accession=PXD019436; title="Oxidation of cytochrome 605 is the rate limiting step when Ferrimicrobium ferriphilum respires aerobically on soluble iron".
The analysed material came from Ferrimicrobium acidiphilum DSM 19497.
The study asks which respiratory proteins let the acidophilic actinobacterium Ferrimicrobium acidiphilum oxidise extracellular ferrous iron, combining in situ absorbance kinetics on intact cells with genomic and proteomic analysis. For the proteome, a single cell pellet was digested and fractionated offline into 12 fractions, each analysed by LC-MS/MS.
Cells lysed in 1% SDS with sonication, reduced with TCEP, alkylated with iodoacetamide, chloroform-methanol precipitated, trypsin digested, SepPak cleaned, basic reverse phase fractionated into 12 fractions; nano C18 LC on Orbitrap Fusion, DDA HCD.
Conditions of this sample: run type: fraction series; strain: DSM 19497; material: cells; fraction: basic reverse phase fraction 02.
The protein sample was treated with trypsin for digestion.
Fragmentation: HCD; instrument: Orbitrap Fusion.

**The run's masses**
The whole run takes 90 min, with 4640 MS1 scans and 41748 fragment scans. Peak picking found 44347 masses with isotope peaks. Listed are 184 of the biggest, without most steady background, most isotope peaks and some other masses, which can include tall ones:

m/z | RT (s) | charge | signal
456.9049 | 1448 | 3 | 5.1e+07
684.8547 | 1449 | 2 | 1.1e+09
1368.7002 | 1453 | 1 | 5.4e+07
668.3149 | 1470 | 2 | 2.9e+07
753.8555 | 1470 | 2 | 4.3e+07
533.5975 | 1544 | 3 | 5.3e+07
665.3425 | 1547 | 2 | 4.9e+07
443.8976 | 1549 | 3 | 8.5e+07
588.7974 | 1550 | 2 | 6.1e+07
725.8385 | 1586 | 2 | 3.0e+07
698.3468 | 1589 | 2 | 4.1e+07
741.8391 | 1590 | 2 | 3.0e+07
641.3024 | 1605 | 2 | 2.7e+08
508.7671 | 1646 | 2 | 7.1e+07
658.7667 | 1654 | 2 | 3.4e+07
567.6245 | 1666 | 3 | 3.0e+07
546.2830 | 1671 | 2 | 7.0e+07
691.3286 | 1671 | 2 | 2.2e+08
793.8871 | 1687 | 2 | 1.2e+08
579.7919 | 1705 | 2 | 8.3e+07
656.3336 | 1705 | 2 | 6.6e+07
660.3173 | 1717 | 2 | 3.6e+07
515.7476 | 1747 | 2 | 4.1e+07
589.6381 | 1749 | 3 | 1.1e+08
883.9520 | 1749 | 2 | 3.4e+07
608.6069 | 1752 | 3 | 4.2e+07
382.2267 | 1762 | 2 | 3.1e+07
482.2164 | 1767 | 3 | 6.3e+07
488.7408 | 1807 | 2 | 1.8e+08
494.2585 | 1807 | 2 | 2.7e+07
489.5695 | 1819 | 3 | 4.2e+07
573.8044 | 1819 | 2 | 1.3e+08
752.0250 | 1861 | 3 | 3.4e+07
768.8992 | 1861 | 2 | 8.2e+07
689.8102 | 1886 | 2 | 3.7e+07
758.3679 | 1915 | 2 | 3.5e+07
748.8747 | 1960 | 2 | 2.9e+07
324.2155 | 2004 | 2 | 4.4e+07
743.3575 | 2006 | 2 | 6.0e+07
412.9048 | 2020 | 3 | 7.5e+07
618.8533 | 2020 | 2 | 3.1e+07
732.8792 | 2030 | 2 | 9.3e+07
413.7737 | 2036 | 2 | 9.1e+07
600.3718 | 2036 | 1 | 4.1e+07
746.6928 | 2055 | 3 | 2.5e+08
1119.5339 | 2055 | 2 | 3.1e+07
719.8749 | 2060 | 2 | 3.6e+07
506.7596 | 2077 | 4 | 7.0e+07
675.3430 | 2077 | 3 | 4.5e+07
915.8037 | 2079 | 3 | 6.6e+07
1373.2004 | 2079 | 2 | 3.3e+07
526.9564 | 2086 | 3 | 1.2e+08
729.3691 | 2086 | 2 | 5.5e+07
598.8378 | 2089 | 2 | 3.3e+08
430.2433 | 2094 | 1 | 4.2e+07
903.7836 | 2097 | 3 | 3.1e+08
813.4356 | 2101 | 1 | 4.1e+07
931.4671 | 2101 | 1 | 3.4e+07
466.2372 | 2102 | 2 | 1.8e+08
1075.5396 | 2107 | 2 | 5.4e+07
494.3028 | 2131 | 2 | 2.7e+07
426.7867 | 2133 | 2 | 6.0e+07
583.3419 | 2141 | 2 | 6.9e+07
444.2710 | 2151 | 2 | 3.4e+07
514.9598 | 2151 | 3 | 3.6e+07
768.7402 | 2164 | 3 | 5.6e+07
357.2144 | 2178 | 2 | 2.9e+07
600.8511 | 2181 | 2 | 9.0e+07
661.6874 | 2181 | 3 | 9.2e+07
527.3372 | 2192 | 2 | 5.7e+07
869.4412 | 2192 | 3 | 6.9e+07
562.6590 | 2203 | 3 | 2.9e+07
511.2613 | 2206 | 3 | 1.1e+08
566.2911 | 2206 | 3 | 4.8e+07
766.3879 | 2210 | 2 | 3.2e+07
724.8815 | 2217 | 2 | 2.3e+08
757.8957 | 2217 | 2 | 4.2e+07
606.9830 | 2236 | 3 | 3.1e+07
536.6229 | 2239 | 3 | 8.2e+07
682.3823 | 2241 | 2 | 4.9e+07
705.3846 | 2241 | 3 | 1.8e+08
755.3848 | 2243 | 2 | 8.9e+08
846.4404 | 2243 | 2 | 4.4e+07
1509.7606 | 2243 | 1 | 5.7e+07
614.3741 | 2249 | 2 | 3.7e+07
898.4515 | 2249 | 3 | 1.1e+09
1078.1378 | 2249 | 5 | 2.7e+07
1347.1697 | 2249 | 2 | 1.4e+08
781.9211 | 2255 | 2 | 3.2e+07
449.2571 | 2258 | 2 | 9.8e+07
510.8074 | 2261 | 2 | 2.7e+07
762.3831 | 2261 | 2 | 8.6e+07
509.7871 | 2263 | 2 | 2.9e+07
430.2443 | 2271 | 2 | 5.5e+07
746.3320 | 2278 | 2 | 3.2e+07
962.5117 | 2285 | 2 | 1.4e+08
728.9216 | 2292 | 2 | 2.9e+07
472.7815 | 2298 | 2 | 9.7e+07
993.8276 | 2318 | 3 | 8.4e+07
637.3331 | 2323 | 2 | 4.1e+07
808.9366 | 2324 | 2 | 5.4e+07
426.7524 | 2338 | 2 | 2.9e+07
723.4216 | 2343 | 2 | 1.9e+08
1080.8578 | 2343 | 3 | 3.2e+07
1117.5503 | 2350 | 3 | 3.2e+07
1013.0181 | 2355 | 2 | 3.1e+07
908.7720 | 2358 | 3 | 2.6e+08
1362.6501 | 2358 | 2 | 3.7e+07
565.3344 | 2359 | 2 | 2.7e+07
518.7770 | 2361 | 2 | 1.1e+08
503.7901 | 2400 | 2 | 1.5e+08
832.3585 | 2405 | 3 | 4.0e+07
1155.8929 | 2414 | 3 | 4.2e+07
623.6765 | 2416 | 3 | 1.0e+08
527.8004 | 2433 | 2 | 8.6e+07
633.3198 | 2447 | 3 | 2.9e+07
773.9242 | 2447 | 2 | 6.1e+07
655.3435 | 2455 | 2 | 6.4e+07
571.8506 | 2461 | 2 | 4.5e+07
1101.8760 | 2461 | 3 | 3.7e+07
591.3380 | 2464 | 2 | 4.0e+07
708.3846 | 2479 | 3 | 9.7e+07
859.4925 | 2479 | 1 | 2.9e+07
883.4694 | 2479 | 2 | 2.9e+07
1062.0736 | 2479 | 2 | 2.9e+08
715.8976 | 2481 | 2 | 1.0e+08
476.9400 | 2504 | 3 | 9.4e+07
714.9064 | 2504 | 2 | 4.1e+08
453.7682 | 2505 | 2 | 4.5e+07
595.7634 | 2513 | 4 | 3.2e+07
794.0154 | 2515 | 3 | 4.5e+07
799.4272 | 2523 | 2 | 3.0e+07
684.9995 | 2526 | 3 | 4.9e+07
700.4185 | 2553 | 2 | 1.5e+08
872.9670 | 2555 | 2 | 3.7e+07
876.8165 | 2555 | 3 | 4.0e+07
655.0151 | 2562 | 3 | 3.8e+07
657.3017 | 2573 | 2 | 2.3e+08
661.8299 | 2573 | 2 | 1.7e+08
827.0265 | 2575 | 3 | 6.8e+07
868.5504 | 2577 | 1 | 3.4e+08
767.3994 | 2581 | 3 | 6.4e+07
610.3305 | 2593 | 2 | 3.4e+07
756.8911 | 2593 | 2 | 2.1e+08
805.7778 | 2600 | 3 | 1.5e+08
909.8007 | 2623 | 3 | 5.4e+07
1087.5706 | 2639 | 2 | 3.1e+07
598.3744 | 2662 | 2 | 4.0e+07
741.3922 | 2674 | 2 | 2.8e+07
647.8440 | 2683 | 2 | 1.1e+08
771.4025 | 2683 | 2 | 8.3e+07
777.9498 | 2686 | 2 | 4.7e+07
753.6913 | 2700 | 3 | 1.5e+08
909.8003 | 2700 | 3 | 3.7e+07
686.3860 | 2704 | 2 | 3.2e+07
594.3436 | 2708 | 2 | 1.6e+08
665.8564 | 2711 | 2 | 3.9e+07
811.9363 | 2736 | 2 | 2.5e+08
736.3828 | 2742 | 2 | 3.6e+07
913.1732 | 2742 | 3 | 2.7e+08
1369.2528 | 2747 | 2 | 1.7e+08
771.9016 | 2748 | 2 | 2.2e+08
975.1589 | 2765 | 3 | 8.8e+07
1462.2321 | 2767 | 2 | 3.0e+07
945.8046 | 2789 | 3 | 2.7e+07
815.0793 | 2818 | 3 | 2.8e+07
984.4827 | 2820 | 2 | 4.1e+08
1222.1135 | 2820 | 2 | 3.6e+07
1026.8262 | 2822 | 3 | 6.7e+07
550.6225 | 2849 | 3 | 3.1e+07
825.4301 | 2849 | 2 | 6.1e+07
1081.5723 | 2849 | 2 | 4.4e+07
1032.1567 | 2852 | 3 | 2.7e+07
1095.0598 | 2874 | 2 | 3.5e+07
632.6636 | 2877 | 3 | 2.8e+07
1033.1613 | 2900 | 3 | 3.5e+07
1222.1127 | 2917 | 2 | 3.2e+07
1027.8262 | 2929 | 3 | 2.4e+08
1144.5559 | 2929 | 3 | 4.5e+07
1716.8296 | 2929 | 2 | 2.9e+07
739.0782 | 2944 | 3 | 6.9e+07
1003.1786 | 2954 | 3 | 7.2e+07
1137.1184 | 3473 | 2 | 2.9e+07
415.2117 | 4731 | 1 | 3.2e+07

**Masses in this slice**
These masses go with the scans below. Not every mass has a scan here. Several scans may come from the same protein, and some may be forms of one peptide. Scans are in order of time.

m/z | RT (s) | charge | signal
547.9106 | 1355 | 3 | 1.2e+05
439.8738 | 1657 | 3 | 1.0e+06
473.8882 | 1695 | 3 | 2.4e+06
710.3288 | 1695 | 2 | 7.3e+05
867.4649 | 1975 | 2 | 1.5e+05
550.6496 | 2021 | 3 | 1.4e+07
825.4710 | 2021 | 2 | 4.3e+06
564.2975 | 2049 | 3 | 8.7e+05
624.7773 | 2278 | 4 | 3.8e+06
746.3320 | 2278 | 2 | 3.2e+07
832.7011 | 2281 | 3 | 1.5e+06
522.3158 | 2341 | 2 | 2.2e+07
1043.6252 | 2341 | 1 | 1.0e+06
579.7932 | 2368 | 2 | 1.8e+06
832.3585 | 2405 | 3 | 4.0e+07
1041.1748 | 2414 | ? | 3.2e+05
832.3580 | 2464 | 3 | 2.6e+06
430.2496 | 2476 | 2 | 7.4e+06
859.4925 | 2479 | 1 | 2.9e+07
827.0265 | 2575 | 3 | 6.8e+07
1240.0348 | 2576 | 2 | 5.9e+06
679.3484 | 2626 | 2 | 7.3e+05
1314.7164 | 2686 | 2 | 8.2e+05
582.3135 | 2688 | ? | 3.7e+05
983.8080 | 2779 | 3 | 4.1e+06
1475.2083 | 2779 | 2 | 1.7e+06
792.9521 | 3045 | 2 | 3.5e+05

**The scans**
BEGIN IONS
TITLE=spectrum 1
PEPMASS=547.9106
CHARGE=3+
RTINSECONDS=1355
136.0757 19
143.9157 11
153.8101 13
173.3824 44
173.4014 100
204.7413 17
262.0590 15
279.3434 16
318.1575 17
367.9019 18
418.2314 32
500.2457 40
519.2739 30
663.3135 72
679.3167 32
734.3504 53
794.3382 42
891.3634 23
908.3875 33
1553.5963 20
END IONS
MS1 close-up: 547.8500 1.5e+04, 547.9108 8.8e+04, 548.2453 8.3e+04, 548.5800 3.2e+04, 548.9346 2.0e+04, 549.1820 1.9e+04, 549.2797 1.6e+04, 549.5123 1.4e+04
Candidate peptides:
- LRDDYANDC[+57.0215]TN[+0.9840]GVK (confidence 0.90)
Annotation: 663.31: b5 | 734.35: b6 | 794.34: y7 | 500.25: b4 | 908.39: y8 | 679.32: y6 | 418.23: y4 | 519.27: y5 | 891.36: y8-NH3 | 136.08: Y immonium

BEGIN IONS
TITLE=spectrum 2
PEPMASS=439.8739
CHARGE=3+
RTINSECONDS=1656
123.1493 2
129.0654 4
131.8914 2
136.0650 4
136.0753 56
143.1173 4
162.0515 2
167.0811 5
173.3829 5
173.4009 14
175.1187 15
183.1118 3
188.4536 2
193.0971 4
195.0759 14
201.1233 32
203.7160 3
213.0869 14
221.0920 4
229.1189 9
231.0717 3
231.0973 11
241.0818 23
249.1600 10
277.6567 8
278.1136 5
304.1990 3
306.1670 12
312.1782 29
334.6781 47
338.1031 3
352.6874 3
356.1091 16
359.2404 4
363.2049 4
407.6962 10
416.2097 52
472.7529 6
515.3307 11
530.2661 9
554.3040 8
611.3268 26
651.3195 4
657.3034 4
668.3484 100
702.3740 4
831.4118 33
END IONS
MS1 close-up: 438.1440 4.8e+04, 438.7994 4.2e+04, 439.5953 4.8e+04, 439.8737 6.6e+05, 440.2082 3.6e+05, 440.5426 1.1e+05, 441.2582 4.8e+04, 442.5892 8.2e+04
Candidate peptides:
- EEDLYGGIEHR (confidence 0.99)
Annotation: 668.35: y6 | 136.08: Y immonium | 416.21: y7 2+ | 334.68: y6 2+ | 831.41: y7 | 201.12: internal DL-CO | 312.18: y2 | 611.33: y5 | 241.08: b2-H2O | 356.11: b3-H2O | 175.12: y1 | 306.17: y5 2+ | 231.10: a2 | 407.70: y7-NH3 2+ | 530.27: y9 2+ | 229.12: internal DL | 277.66: y4 2+ | 554.30: y4 | 472.75: y8 2+ | 278.11: internal YGG | 221.09: internal YG | 193.10: internal YG-CO | 651.32: y6-NH3

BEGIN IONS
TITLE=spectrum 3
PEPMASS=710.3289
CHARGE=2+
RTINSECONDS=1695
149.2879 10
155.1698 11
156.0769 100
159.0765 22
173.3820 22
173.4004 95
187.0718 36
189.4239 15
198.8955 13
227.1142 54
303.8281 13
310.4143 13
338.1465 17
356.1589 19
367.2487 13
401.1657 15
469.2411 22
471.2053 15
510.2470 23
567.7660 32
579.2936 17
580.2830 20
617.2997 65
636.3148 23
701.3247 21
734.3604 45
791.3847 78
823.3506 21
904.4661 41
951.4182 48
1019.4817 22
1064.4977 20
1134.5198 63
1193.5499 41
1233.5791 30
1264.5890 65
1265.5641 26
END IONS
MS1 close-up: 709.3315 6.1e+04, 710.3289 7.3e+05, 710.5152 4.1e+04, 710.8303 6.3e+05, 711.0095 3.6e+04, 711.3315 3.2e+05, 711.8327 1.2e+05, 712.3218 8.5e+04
Candidate peptides:
- GEVDDLGHQIEAH (confidence 0.99)
Annotation: 156.08: y1 | 791.38: y7 | 617.30: y11 2+ | 1264.59: b12 | 1134.52: y10 | 227.11: y2 | 951.42: b9 | 734.36: y6 | 1193.55: b11 | 904.47: y8 | 187.07: b2 | 567.77: y10 2+ | 1233.58: y11 | 510.25: y9 2+ | 469.24: y4 | 159.08: a2 | 1019.48: y9 | 701.32: precursor-H2O 2+ | 823.35: b8 | 1064.50: b10 | 580.28: y5-NH3 | 356.16: y3 | 338.15: y3-H2O | 579.29: y5-H2O | 401.17: b4

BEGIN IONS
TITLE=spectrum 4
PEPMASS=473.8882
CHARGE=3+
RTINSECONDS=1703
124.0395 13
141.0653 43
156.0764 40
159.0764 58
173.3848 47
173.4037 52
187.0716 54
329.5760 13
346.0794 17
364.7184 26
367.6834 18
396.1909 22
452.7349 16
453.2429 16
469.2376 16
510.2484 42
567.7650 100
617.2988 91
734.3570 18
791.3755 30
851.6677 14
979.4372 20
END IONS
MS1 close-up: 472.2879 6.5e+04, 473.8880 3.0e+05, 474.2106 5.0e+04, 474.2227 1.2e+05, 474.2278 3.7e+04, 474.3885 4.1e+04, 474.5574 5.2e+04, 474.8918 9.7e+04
Same neutral mass as scan 3, at another charge and at about the same time. The peaks in common include that scan's b2, y1, y4, y6, y7, y9 2+, y10 2+ and y11 2+.
Candidate peptides:
- GEVDDLGHQIEAH (confidence 0.99)
Annotation: 567.77: y10 2+ | 617.30: y11 2+ | 159.08: a2 | 187.07: b2 | 510.25: y9 2+ | 156.08: y1 | 791.38: y7 | 396.19: y7 2+ | 734.36: y6 | 367.68: y6 2+ | 469.24: y4 | 452.73: y8 2+

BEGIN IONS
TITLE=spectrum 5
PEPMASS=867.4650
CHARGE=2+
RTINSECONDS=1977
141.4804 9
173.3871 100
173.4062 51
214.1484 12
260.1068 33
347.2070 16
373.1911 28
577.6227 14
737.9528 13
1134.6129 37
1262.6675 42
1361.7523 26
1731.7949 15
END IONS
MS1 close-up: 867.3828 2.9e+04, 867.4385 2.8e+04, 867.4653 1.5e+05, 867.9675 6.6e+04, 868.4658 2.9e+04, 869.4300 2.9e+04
Candidate peptides:
- C[+57.0215]VIVQGSTSSIGVVTAR (confidence 0.90)
Annotation: 1262.67: y13 | 1134.61: y12 | 260.11: b2 | 373.19: b3 | 1361.75: y14 | 347.21: y3

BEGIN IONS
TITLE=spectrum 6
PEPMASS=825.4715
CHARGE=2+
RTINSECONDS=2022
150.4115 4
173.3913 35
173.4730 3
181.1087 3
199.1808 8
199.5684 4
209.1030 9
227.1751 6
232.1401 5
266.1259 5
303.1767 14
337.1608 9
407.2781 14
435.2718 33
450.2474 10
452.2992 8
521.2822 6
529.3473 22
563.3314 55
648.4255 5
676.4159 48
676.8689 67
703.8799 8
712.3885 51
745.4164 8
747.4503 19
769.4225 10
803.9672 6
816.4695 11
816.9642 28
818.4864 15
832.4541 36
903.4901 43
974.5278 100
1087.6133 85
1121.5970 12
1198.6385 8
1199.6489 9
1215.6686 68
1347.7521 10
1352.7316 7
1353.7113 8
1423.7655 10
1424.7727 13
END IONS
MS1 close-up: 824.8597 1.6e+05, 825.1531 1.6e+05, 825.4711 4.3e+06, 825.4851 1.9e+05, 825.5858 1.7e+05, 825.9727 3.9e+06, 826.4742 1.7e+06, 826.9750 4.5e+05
Candidate peptides:
- IIAHQIAASTDLIAGR (confidence 0.99)
Annotation: 974.53: y10 | 1087.61: y11 | 1215.67: y12 | 676.87: y13 2+ | 563.33: b5 | 712.39: y14 2+ | 676.42: b6 | 903.49: y9 | 832.45: y8 | 435.27: b4 | 816.96: precursor-NH3 2+ | 529.35: y5 | 747.45: b7 | 818.49: b8 | 407.28: a4 | 303.18: y3 | 1424.77: y14 isotope | 1121.60: b11 | 816.47: precursor-H2O 2+ | 1423.77: y14 | 450.25: internal IAHQ | 1347.75: b13 | 337.16: internal AHQ | 1199.65: y12-NH3 isotope | 209.10: internal AH | 703.88: y14-NH3 2+ | 745.42: y7 | 1198.64: y12-NH3 | 199.18: a2 | 1352.73: y13 | 227.18: b2 | 232.14: y2 | 266.13: internal HQ | 181.11: internal AH-CO

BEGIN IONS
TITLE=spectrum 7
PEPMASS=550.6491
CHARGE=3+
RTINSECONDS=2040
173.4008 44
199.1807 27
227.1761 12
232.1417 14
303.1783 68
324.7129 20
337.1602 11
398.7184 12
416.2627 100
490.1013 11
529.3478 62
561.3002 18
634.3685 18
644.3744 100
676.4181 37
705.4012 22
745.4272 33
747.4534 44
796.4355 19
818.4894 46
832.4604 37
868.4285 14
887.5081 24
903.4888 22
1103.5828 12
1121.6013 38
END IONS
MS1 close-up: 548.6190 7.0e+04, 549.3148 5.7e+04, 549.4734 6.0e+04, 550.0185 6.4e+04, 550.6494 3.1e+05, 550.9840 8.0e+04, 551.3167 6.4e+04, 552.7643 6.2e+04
Same neutral mass as scan 6, at another charge and at about the same time. The peaks in common include that scan's b8, b11, y2, y3, y5, y7, y8 and y9.
Candidate peptides:
- IIAHQIAASTDLIAGR (confidence 0.99)
Annotation: 416.26: y4 | 644.37: y6 | 303.18: y3 | 529.35: y5 | 818.49: b8 | 747.45: b7 | 1121.60: b11 | 676.42: b6 | 832.46: y8 | 745.43: y7 | 199.18: a2 | 887.51: b9-H2O | 903.49: y9 | 561.30: b11 2+ | 232.14: y2 | 227.18: b2 | 1103.58: b11-H2O | 337.16: internal AHQ

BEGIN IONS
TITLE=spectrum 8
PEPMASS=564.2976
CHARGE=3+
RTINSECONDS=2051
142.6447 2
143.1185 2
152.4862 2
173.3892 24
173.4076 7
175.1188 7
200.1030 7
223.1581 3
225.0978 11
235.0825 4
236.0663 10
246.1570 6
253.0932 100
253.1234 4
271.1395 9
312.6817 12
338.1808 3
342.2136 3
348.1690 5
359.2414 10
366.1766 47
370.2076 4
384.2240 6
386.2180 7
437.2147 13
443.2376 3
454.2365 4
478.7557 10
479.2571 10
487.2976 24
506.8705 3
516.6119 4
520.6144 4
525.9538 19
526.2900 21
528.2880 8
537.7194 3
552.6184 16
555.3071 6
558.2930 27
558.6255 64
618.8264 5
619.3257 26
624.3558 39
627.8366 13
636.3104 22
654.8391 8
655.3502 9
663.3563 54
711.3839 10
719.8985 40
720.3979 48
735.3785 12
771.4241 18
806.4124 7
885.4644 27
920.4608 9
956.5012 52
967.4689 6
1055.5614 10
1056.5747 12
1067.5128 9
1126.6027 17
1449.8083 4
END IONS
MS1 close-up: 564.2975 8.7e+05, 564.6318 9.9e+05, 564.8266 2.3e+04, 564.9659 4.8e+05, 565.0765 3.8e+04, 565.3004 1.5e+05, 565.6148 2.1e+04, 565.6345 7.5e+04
Candidate peptides:
- DHLAQAVANFHQLAR (confidence 0.99)
Annotation: 253.09: b2 | 558.63: precursor-NH3 3+ | 663.36: y12 2+ | 956.50: y8 | 720.40: y13 2+ isotope | 366.18: b3 | 719.90: y13 2+ | 624.36: y5 | 885.46: y7 | 558.29: precursor-H2O 3+ | 619.33: y11-NH3 2+ | 487.30: y4 | 636.31: b6 | 526.29: y14 3+ isotope | 525.95: y14 3+ | 771.42: y6 | 1126.60: y10 | 437.21: b4 | 627.84: y11 2+ | 312.68: y5 2+ | 735.38: b7 | 225.10: a2 | 1055.56: y9 | 711.38: y13-NH3 2+ | 359.24: y3 | 479.26: y8 2+ isotope | 478.76: y8 2+ | 920.46: b9 | 271.14: internal AQA | 1067.51: b10 | 654.84: y12-NH3 2+ | 528.29: y9 2+ | 175.12: y1 | 200.10: internal AQ | 806.41: b8 | 386.22: y6 2+ | 384.22: internal LAQA | 246.16: y2 | 348.17: b3-H2O | 235.08: b2-H2O | 370.21: internal AQAV | 338.18: a3 | 443.24: y7 2+ | 342.21: y3-NH3

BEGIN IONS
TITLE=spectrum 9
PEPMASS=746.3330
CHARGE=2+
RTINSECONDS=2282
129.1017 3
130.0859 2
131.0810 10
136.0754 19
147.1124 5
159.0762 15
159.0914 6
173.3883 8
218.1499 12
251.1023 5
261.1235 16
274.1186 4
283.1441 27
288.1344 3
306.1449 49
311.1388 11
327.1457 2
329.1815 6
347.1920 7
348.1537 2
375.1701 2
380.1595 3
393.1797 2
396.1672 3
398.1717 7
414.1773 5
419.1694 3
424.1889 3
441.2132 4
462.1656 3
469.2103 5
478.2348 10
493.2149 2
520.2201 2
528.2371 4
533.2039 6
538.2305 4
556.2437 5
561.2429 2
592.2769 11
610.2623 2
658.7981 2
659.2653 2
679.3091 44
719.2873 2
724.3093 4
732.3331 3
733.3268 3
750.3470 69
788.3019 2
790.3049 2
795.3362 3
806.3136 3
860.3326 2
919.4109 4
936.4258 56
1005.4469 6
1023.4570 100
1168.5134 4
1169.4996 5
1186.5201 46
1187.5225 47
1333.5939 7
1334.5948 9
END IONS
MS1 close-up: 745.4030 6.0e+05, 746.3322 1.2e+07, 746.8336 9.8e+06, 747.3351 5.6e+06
Candidate peptides:
- SAFYSWASNMEAK (confidence 0.99)
Annotation: 1023.46: y9 | 750.35: y7 | 936.43: y8 | 306.14: b3 | 1187.52: y10 isotope | 1186.52: y10 | 679.31: y6 | 283.14: internal FY-CO | 136.08: Y immonium | 159.08: b2 | 218.15: y2 | 592.28: y5 | 311.14: internal FY | 131.08: a2 | 478.23: y4 | 1334.59: y11 isotope | 347.19: y3 | 1333.59: y11 | 398.17: internal FYS | 159.09: W immonium | 1005.45: y9-H2O | 329.18: y3-H2O | 556.24: b5 | 1169.50: y10-NH3 | 147.11: y1 | 469.21: b4 | 251.10: internal YS | 724.31: b6-H2O | 1168.51: y10-H2O | 441.21: a4 | 538.23: b5-H2O | 274.12: internal SW | 733.33: y7-NH3 | 380.16: internal FYS-H2O | 129.10: y1-H2O | 288.13: b3-H2O | 732.33: y7-H2O | 462.17: internal SNME | 130.09: y1-NH3

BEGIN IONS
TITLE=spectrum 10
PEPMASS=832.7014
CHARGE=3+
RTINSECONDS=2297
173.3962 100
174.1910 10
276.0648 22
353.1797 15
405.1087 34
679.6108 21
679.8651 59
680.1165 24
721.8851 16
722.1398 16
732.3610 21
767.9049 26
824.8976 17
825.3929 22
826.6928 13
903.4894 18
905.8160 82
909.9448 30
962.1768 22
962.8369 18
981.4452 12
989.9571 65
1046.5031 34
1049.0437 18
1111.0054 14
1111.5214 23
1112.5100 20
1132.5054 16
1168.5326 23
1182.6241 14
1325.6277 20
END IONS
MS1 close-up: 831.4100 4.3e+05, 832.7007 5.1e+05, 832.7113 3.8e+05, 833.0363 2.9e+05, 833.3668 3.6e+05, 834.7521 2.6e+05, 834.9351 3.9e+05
Candidate peptides:
- C[+57.0215]DELC[+57.0215]GIWHGAMYNYGHVVSK (confidence 0.90)
Annotation: 989.96: y17 2+ | 405.11: b3 | 1046.50: y18 2+ | 909.94: y16 2+ | 1168.53: y20 2+ | 276.06: b2 | 825.39: y14 2+ isotope | 1325.63: y12 | 824.90: y14 2+ | 1111.01: y19 2+ | 826.69: precursor-H2O 3+ | 981.45: y17-NH3 2+

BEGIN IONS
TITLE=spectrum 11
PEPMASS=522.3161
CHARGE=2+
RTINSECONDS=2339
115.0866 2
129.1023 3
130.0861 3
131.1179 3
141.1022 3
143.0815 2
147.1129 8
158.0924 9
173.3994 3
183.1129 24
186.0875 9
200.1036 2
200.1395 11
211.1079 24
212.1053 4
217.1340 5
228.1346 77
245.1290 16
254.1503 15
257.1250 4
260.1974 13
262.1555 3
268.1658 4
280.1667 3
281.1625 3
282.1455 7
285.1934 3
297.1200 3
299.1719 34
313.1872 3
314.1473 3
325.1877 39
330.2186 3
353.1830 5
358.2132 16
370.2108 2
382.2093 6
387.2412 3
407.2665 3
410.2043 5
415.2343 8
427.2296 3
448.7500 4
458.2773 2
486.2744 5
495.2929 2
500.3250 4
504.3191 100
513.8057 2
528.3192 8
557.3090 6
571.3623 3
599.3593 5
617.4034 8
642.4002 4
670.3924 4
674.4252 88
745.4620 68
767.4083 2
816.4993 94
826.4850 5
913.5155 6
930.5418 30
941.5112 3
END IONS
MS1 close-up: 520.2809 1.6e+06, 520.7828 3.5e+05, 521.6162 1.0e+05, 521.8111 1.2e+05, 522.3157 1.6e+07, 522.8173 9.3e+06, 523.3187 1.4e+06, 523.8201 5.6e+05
Candidate peptides:
- LNAAGLPFIK (confidence 0.99)
Annotation: 504.32: y4 | 816.50: y8 | 674.43: y6 | 228.13: b2 | 745.46: y7 | 299.17: b3 | 930.54: y9 | 211.11: b2-NH3 | 245.13: internal PF | 358.21: internal LPF | 260.20: y2 | 200.14: a2 | 186.09: internal NA | 158.09: internal NA-CO | 617.40: y5 | 147.11: y1 | 415.23: internal GLPF | 282.15: b3-NH3 | 913.52: y9-NH3 | 217.13: internal PF-CO | 410.20: b5-NH3 | 353.18: b4-NH3 | 257.13: internal NAA | 268.17: internal GLP | 407.27: y3 | 130.09: y1-NH3 | 129.10: y1-H2O | 427.23: b5 | 313.19: internal AAGL | 314.15: internal NAAG | 281.16: b3-H2O | 200.10: internal AAG | 115.09: internal AA-CO | 767.41: b8-NH3 | 370.21: b4 | 143.08: internal AA | 513.81: precursor-NH3 2+

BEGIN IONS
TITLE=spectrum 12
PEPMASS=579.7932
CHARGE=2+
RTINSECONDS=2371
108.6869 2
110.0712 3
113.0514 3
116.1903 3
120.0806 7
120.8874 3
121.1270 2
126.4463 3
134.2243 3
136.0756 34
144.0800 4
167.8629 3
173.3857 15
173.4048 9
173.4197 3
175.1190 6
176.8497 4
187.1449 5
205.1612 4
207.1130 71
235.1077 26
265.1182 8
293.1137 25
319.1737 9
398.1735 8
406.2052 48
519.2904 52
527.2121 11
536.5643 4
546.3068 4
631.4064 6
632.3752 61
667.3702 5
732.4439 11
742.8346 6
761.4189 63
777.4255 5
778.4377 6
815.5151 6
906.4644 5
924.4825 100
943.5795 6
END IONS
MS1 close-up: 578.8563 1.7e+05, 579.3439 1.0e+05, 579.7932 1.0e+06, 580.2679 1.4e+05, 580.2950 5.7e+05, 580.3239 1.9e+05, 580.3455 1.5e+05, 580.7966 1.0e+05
Candidate peptides:
- SFYELLSGSR (confidence 0.99)
Annotation: 924.48: y8 | 207.11: a2 | 761.42: y7 | 632.38: y6 | 519.29: y5 | 406.21: y4 | 136.08: Y immonium | 235.11: b2 | 293.11: internal YE | 527.21: b4 | 319.17: y3 | 265.12: internal YE-CO | 398.17: b3 | 120.08: F immonium | 175.12: y1 | 906.46: y8-H2O

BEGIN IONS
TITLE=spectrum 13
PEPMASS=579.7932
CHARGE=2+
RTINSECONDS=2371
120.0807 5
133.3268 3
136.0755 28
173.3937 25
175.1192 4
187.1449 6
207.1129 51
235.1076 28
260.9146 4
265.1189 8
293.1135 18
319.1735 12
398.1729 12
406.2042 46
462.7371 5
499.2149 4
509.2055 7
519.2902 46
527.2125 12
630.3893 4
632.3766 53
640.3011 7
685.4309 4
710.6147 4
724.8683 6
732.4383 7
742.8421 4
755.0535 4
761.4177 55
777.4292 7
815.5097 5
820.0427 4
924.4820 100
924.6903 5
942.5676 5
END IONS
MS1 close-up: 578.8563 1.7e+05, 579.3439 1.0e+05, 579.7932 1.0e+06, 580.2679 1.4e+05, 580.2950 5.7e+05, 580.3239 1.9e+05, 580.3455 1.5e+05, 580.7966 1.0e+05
Same precursor as scan 12 and at about the same time. The peaks in common include that scan's b4, y1, y3, y4, y5, y6, y7 and y8.
Candidate peptides:
- SFYELLSGSR (confidence 0.99)
Annotation: 924.48: y8 | 761.42: y7 | 632.38: y6 | 207.11: a2 | 406.20: y4 | 519.29: y5 | 235.11: b2 | 136.08: Y immonium | 293.11: internal YE | 398.17: b3 | 527.21: b4 | 319.17: y3 | 265.12: internal YE-CO | 640.30: b5 | 509.21: b4-H2O | 120.08: F immonium | 175.12: y1

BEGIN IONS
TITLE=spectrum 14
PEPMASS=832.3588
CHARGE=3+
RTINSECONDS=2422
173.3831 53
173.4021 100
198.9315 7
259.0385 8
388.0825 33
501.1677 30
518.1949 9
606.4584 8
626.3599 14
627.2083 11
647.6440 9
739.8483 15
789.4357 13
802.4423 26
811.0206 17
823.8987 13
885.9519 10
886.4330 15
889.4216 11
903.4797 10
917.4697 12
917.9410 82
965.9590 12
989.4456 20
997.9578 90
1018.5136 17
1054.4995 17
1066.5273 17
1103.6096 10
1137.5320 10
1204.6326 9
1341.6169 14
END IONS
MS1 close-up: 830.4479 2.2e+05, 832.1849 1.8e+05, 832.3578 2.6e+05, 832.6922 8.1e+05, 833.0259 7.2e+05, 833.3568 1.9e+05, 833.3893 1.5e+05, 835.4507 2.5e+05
Candidate peptides:
- C[+39.9949]DELC[+57.0215]GIWHGAM[+15.9949]YNYGHVVSK (confidence 0.75)
- another sequence or form (confidence 0.25)
Annotation: 997.96: y17 2+ | 917.94: y16 2+ | 388.08: b3 | 501.17: b4 | 989.45: y17-NH3 2+ | 1066.53: y9 | 1054.50: y18 2+ | 886.43: y8-NH3 | 739.85: y13 2+ | 1341.62: y12 | 626.36: y6 | 789.44: y7 | 965.96: y17-CH4SO 2+ | 889.42: y15 2+ | 903.48: y8 | 518.19: internal DELC[+57.0215] | 259.04: b2

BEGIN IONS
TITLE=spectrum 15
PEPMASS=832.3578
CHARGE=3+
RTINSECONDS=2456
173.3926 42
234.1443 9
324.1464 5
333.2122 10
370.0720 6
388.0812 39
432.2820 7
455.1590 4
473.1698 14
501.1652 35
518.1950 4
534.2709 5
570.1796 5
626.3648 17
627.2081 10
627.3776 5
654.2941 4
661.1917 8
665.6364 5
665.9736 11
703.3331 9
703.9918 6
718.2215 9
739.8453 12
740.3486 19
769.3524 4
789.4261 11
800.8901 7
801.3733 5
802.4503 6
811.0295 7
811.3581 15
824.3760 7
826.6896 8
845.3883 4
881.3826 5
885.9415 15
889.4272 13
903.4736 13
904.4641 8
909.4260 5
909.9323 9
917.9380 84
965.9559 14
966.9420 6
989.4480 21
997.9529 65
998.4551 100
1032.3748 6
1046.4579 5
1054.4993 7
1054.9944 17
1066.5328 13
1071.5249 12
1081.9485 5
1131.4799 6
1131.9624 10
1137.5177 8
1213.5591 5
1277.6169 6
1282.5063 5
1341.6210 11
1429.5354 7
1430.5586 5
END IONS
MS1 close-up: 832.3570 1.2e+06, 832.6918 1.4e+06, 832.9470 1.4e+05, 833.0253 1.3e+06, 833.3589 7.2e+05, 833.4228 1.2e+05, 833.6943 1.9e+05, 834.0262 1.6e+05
Candidate peptides:
- C[+39.9949]DELC[+57.0215]GIWHGAM[+15.9949]YNYGHVVSK (confidence 0.70)
- another sequence or form (confidence 0.30)
Annotation: 998.46: y17 2+ isotope | 917.94: y16 2+ | 997.95: y17 2+ | 388.08: b3 | 501.17: b4 | 989.45: y17-NH3 2+ | 740.35: y13 2+ isotope | 626.36: y6 | 811.36: precursor-CH4SO 3+ isotope | 885.94: y16-CH4SO 2+ | 965.96: y17-CH4SO 2+ | 473.17: a4 | 889.43: y15 2+ | 903.47: y8 | 1066.53: y9 | 739.85: y13 2+ | 1341.62: y12 | 789.43: y7 | 333.21: y3 | 718.22: b6 | 234.14: y2 | 909.93: y16-NH3 2+ isotope | 703.33: y18 3+ | 661.19: b5 | 826.69: precursor-NH3 3+ | 1429.54: b12 | 432.28: y4 | 811.03: precursor-CH4SO 3+ | 1054.50: y18 2+ | 824.38: y14-NH3 2+ | 370.07: b3-H2O | 1131.48: b19 2+ | 909.43: y16-NH3 2+ | 1081.95: b18 2+ | 1282.51: b11 | 324.15: internal WH | 1213.56: y10 | 518.20: internal DELC[+57.0215]

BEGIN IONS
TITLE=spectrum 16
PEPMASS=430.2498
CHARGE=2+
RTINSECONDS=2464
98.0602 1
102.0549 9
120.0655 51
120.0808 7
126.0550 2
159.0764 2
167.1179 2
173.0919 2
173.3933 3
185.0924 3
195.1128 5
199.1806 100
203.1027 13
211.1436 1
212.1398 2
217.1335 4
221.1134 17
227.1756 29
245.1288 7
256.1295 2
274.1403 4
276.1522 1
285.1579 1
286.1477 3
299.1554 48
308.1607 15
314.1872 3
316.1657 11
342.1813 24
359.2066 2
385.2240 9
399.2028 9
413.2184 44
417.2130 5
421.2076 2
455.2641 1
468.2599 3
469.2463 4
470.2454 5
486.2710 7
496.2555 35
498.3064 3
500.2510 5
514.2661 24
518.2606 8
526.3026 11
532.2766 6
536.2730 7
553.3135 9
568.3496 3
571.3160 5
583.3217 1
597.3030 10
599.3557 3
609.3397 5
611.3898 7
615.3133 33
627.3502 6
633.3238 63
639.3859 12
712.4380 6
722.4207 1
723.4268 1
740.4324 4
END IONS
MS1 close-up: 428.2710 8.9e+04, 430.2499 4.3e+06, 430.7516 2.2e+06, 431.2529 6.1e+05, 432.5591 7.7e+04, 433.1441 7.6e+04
Candidate peptides:
- LLPPFATT (confidence 0.98)
Annotation: 199.18: a2 | 633.32: y6 | 120.07: y1 | 413.22: internal PPFA | 615.31: y6-H2O | 227.18: b2 | 514.27: internal PPFAT | 342.18: internal PPF | 221.11: y2 | 203.10: y2-H2O | 639.39: b6 | 316.17: internal PFA | 102.05: y1-H2O | 518.26: y5-H2O | 245.13: internal PF | 120.08: F immonium | 536.27: y5 | 611.39: a6 | 712.44: a7 | 417.21: internal PFAT | 195.11: internal PP | 740.43: b7 | 217.13: internal PF-CO | 274.14: y3-H2O | 568.35: b5 | 421.21: y4-H2O | 173.09: internal AT | 167.12: internal PP-CO | 211.14: internal LP | 455.26: internal LPPF | 722.42: b7-H2O

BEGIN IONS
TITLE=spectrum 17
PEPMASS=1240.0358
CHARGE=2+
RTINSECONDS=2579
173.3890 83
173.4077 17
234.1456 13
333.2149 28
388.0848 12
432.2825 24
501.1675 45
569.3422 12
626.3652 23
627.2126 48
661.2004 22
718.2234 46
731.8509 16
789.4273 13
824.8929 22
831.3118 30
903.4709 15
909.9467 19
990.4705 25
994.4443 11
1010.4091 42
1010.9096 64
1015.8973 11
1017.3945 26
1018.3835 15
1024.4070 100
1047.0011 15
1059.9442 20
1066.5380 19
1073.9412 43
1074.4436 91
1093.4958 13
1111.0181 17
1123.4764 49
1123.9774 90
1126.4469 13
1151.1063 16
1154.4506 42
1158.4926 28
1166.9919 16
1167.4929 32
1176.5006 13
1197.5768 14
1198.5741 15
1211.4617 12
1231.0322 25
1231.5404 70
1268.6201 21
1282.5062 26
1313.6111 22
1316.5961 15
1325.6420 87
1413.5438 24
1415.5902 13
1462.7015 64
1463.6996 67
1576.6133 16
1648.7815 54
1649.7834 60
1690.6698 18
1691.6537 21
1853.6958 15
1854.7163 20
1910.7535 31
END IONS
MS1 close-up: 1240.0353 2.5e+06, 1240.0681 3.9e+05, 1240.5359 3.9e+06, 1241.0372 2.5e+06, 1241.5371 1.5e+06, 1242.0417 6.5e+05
Against scan 10, this peptide measures about 17.03 Da lighter. The peaks in common include scan 10's y12, y14 2+, y16 2+ and y19 2+. Moved by the same mass: scan 10's b3 to 388.08.
Candidate peptides:
- C[+39.9949]DELC[+57.0215]GIWHGAMYNYGHVVSK (confidence 0.75)
- another sequence or form (confidence 0.25)
Annotation: 1024.41: b17 2+ | 1074.44: b18 2+ isotope | 1123.98: b19 2+ isotope | 1325.64: y12 | 1231.54: precursor-NH3 2+ | 1463.70: y13 isotope | 1462.70: y13 | 1649.78: y14 isotope | 1648.78: y14 | 1123.48: b19 2+ | 718.22: b6 | 501.17: b4 | 1073.94: b18 2+ | 1154.45: b9 | 1167.49: b20 2+ isotope | 1910.75: b16 | 831.31: b7 | 333.21: y3 | 1158.49: b20-NH3 2+ | 1282.51: b11 | 1017.39: b8 | 1231.03: precursor-H2O 2+ | 1413.54: b12 | 432.28: y4 | 626.37: y6 | 661.20: b5 | 824.89: y14 2+ | 1268.62: y11 | 909.95: y16 2+ | 1066.54: y9 | 1690.67: b14 | 1111.02: y19 2+ | 1576.61: b13 | 1166.99: b20 2+ | 731.85: y13 2+ | 903.47: y8 | 1198.57: y10 isotope | 1853.70: b15 | 1197.58: y10 | 789.43: y7 | 1126.45: a9 | 234.15: y2 | 1211.46: b10 | 388.08: b3 | 569.34: y5 | 1015.90: b17-NH3 2+

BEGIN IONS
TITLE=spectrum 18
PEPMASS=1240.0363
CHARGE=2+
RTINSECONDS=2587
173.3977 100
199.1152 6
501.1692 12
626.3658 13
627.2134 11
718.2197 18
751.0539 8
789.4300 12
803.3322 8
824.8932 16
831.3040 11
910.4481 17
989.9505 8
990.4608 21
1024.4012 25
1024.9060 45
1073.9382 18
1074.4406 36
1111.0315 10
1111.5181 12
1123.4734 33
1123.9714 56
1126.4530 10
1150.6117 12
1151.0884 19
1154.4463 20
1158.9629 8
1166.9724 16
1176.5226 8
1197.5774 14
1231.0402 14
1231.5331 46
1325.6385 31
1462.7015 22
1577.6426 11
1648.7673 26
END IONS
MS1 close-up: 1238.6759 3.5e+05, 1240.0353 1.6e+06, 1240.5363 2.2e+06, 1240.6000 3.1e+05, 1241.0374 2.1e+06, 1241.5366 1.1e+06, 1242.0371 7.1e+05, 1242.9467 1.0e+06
Compared with scan 10, this peptide measures about 17.02 Da lighter. The peaks in common include that scan's y12, y14 2+ and y17 2+.
Candidate peptides:
- C[+39.9949]DELC[+57.0215]GIWHGAMYNYGHVVSK (confidence 0.70)
- another sequence or form (confidence 0.30)
Annotation: 1123.97: b19 2+ isotope | 1231.53: precursor-NH3 2+ | 1024.91: b17 2+ isotope | 1074.44: b18 2+ isotope | 1123.47: b19 2+ | 1325.64: y12 | 1648.77: y14 | 1024.40: b17 2+ | 1462.70: y13 | 1154.45: b9 | 1073.94: b18 2+ | 718.22: b6 | 1166.97: b20 2+ | 824.89: y14 2+ | 1231.04: precursor-H2O 2+ | 1197.58: y10 | 626.37: y6 | 789.43: y7 | 501.17: b4 | 831.30: b7 | 1111.03: y19 2+ | 1126.45: a9 | 989.95: y17 2+

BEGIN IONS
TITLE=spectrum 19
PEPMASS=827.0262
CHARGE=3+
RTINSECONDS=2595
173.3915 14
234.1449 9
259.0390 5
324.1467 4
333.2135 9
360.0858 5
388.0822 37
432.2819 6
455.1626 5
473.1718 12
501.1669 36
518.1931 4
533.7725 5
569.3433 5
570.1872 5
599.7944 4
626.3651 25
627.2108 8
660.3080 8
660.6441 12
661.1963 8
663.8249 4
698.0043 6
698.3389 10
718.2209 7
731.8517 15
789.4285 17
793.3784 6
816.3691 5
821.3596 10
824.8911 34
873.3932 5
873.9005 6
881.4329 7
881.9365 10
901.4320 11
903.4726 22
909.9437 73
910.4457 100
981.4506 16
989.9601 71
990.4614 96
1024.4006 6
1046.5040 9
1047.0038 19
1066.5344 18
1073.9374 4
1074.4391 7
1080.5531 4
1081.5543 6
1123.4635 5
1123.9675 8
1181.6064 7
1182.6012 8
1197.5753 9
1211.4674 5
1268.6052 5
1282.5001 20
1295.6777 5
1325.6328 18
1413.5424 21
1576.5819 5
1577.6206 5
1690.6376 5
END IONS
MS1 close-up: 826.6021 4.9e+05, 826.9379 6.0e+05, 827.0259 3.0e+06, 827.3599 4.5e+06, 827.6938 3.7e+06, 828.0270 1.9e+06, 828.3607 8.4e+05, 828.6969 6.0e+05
Relative to scan 10, the neutral mass is about 17.03 Da lighter. Shared peaks include scan 10's y12, y14 2+, y16 2+, y17 2+ and y18 2+. Moved by the same mass: that scan's b2 to 259.04, b3 to 388.08.
Candidate peptides:
- C[+39.9949]DELC[+57.0215]GIWHGAMYNYGHVVSK (confidence 0.75)
- another sequence or form (confidence 0.25)
Annotation: 910.45: y16 2+ isotope | 990.46: y17 2+ isotope | 909.94: y16 2+ | 989.96: y17 2+ | 388.08: b3 | 501.17: b4 | 824.89: y14 2+ | 626.37: y6 | 903.47: y8 | 1413.54: b12 | 1282.50: b11 | 1047.00: y18 2+ isotope | 1325.63: y12 | 1066.53: y9 | 789.43: y7 | 981.45: y17-NH3 2+ | 731.85: y13 2+ | 473.17: a4 | 901.43: y16-NH3 2+ | 821.36: precursor-NH3 3+ | 881.94: y15 2+ isotope | 698.34: y18 3+ isotope | 234.14: y2 | 1046.50: y18 2+ | 333.21: y3 | 1197.58: y10 | 1123.97: b19 2+ isotope | 661.20: b5 | 881.43: y15 2+ | 1074.44: b18 2+ isotope | 718.22: b6 | 432.28: y4 | 698.00: y18 3+ | 1024.40: b17 2+ | 1211.47: b10 | 360.09: a3 | 1268.61: y11 | 1690.64: b14 | 259.04: b2 | 1123.46: b19 2+ | 533.77: y9 2+ | 816.37: y14-NH3 2+ | 569.34: y5 | 324.15: internal WH | 518.19: internal DELC[+57.0215] | 1073.94: b18 2+

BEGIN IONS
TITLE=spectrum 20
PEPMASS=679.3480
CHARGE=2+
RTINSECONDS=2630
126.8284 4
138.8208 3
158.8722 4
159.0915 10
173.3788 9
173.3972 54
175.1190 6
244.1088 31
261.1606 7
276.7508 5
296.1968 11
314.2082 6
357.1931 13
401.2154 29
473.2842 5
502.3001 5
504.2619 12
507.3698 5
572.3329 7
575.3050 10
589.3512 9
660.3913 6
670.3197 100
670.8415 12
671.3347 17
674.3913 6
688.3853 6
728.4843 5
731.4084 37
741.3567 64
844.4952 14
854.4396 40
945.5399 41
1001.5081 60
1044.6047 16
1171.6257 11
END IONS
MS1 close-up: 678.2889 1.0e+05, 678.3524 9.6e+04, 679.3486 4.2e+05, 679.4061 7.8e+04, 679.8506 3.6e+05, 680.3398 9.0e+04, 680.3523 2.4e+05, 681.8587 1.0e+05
Candidate peptides:
- WGIFLAPGDPER (confidence 0.99)
Annotation: 670.32: y6 | 741.36: y7 | 1001.51: y9 | 854.44: y8 | 244.11: b2 | 401.22: y3 | 357.19: b3 | 670.84: precursor-NH3 2+ | 504.26: b4 | 159.09: W immonium | 261.16: internal IF | 688.39: b6 | 660.39: a6 | 175.12: y1
Probably co-isolated: ISLVTLGVTDLAR/2 at m/z 679.41, with 314.21: b3 | 731.41: y7 | 844.50: y8 | 945.54: y9 | 1044.60: y10

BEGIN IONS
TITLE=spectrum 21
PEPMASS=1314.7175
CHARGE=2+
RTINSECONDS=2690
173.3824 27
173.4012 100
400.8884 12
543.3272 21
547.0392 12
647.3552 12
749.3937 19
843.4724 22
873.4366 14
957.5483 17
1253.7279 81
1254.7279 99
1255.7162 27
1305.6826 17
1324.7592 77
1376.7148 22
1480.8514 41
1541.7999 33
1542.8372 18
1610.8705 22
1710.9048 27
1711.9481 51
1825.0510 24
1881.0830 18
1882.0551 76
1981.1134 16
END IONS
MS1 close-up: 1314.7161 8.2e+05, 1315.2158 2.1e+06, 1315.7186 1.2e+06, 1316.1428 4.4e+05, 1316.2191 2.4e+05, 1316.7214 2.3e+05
Candidate peptides:
- LTN[+0.9840]GVYVGLTEGVAPTVLTAGAPAVTR (confidence 0.35)
- another sequence or form (confidence 0.65)
Annotation: 1254.73: y13 isotope | 1253.73: y13 | 1324.76: y14 | 1480.85: y16 | 843.47: y9 | 543.33: y5

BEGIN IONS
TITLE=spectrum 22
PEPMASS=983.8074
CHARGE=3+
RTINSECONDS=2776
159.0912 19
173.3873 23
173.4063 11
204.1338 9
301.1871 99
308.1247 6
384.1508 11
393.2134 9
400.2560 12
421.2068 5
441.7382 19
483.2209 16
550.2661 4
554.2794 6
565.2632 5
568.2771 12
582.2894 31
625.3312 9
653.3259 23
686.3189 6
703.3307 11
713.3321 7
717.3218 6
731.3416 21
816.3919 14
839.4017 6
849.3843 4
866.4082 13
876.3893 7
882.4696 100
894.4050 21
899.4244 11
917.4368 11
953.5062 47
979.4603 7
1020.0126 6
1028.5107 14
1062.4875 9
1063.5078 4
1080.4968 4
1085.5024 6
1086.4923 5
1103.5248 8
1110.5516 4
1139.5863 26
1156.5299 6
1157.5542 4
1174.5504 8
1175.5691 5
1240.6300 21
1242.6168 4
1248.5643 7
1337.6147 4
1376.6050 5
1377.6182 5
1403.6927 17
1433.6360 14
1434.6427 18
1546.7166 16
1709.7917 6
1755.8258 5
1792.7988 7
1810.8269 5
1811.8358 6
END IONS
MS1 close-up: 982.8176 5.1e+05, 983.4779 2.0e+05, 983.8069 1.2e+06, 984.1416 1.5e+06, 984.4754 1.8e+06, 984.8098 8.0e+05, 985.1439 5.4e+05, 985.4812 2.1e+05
Candidate peptides:
- YSGIFYYPAGEQGIYTWAPNGDVVPGK (confidence 0.99)
Annotation: 882.47: y9 | 301.19: y3 | 953.51: y10 | 582.29: internal PNGDVV | 1139.59: y11 | 1240.63: y12 | 731.34: b6 | 894.41: b7 | 159.09: W immonium | 441.74: y9 2+ | 1434.64: b13 isotope | 1403.69: y13 | 483.22: internal PAGEQ | 1546.72: b14 | 1433.64: b13 | 1028.51: y20 2+ | 866.41: a7 | 568.28: b5 | 400.26: y4 | 384.15: internal PNGD | 393.21: y8 2+ | 204.13: y2 | 1062.49: b9 | 876.39: b7-H2O | 1248.56: b11 | 713.33: b6-H2O | 1811.84: b16 isotope | 308.12: b3 | 1709.79: b15 | 1377.62: b12 isotope | 421.21: b4 | 1376.61: b12 | 1810.83: b16 | 550.27: b5-H2O

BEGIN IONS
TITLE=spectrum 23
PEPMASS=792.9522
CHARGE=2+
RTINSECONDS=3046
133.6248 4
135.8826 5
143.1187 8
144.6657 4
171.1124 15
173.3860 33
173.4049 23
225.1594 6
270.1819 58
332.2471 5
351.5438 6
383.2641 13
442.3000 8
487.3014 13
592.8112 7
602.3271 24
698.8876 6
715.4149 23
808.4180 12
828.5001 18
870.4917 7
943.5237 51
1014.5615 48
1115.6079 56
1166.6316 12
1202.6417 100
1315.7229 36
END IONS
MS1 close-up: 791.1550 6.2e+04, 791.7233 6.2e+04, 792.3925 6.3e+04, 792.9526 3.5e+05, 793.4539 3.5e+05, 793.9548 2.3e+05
Candidate peptides:
- GIVLSTADLIDQLAR (confidence 0.99)
Annotation: 1202.64: y11 | 270.18: b3 | 1115.61: y10 | 943.52: y8 | 1014.56: y9 | 1315.72: y12 | 602.33: y5 | 715.41: y6 | 828.50: y7 | 171.11: b2 | 383.26: b4 | 487.30: y4 | 143.12: a2 | 870.49: b9 | 698.89: y13-H2O 2+

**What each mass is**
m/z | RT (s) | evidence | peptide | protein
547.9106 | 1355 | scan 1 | LRDDYANDC[+57.0215]TN[+0.9840]GVK | boxB
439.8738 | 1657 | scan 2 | EEDLYGGIEHR | icd1
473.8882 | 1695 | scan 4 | GEVDDLGHQIEAH | icd1
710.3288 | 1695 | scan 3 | GEVDDLGHQIEAH | icd1
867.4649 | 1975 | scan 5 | C[+57.0215]VIVQGSTSSIGVVTAR | DUF5666 domain-containing protein (A0A0D8FQR7)
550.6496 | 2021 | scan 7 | IIAHQIAASTDLIAGR | DUF5666 domain-containing protein (A0A0D8FQR7)
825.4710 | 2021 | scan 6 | IIAHQIAASTDLIAGR | DUF5666 domain-containing protein (A0A0D8FQR7)
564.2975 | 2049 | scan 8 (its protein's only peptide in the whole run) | DHLAQAVANFHQLAR | rpe (rests on one peptide)
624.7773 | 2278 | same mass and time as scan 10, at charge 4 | C[+57.0215]DELC[+57.0215]GIWHGAMYNYGHVVSK | ctaC2
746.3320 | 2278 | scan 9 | SAFYSWASNMEAK | ctaC2
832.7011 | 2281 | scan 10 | C[+57.0215]DELC[+57.0215]GIWHGAMYNYGHVVSK | ctaC2
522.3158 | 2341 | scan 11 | LNAAGLPFIK | icd1
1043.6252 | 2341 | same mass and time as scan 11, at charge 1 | LNAAGLPFIK | icd1
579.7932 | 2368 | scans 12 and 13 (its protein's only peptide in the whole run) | SFYELLSGSR | yvoA (rests on one peptide)
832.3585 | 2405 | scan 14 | C[+39.9949]DELC[+57.0215]GIWHGAM[+15.9949]YNYGHVVSK (uncertain) | ctaC2, if the peptide is right
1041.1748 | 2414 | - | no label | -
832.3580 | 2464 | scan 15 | C[+39.9949]DELC[+57.0215]GIWHGAM[+15.9949]YNYGHVVSK (uncertain) | ctaC2, if the peptide is right
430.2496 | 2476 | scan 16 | LLPPFATT | ctaC2
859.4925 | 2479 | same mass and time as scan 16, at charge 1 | LLPPFATT | ctaC2
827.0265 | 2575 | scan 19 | C[+39.9949]DELC[+57.0215]GIWHGAMYNYGHVVSK (uncertain) | ctaC2, if the peptide is right
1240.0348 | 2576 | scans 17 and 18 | C[+39.9949]DELC[+57.0215]GIWHGAMYNYGHVVSK (uncertain) | ctaC2, if the peptide is right
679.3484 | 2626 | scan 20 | WGIFLAPGDPER | boxB
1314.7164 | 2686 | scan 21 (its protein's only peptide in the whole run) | LTN[+0.9840]GVYVGLTEGVAPTVLTAGAPAVTR (only a guess) | wbbL1, if the peptide is right (rests on one peptide)
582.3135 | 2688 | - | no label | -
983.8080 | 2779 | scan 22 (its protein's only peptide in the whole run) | YSGIFYYPAGEQGIYTWAPNGDVVPGK | Uncharacterized protein (A0A0D8FSB6) (rests on one peptide)
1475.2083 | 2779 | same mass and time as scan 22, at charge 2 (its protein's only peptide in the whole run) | YSGIFYYPAGEQGIYTWAPNGDVVPGK | Uncharacterized protein (A0A0D8FSB6) (rests on one peptide)
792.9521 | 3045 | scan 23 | GIVLSTADLIDQLAR | icd1

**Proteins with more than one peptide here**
- Scans 1 and 20: 2 peptides of Benzoyl-CoA oxygenase component B (boxB, A0A0D8FYF5). These scans cover residues 76-87 and 365-378 of its 480 residues.
- Scans 2, 3, 4, 11 and 23: 4 peptides of Isocitrate dehydrogenase [NADP] (icd1, A0A0D8FWG7). These scans cover residues 126-136, 387-399 and 440-464 of its 483 residues.
- Scans 5, 6 and 7: 2 peptides of DUF5666 domain-containing protein (FEAC_27730, A0A0D8FQR7). These scans cover residues 191-223 of its 251 residues.
- Scans 9, 10 and 16: 3 peptides of cytochrome-c oxidase (ctaC2, A0A0D8FR91). These scans cover residues 233-266 and 273-280 of its 305 residues. Scans 14, 15, 17, 18 and 19 may belong here too.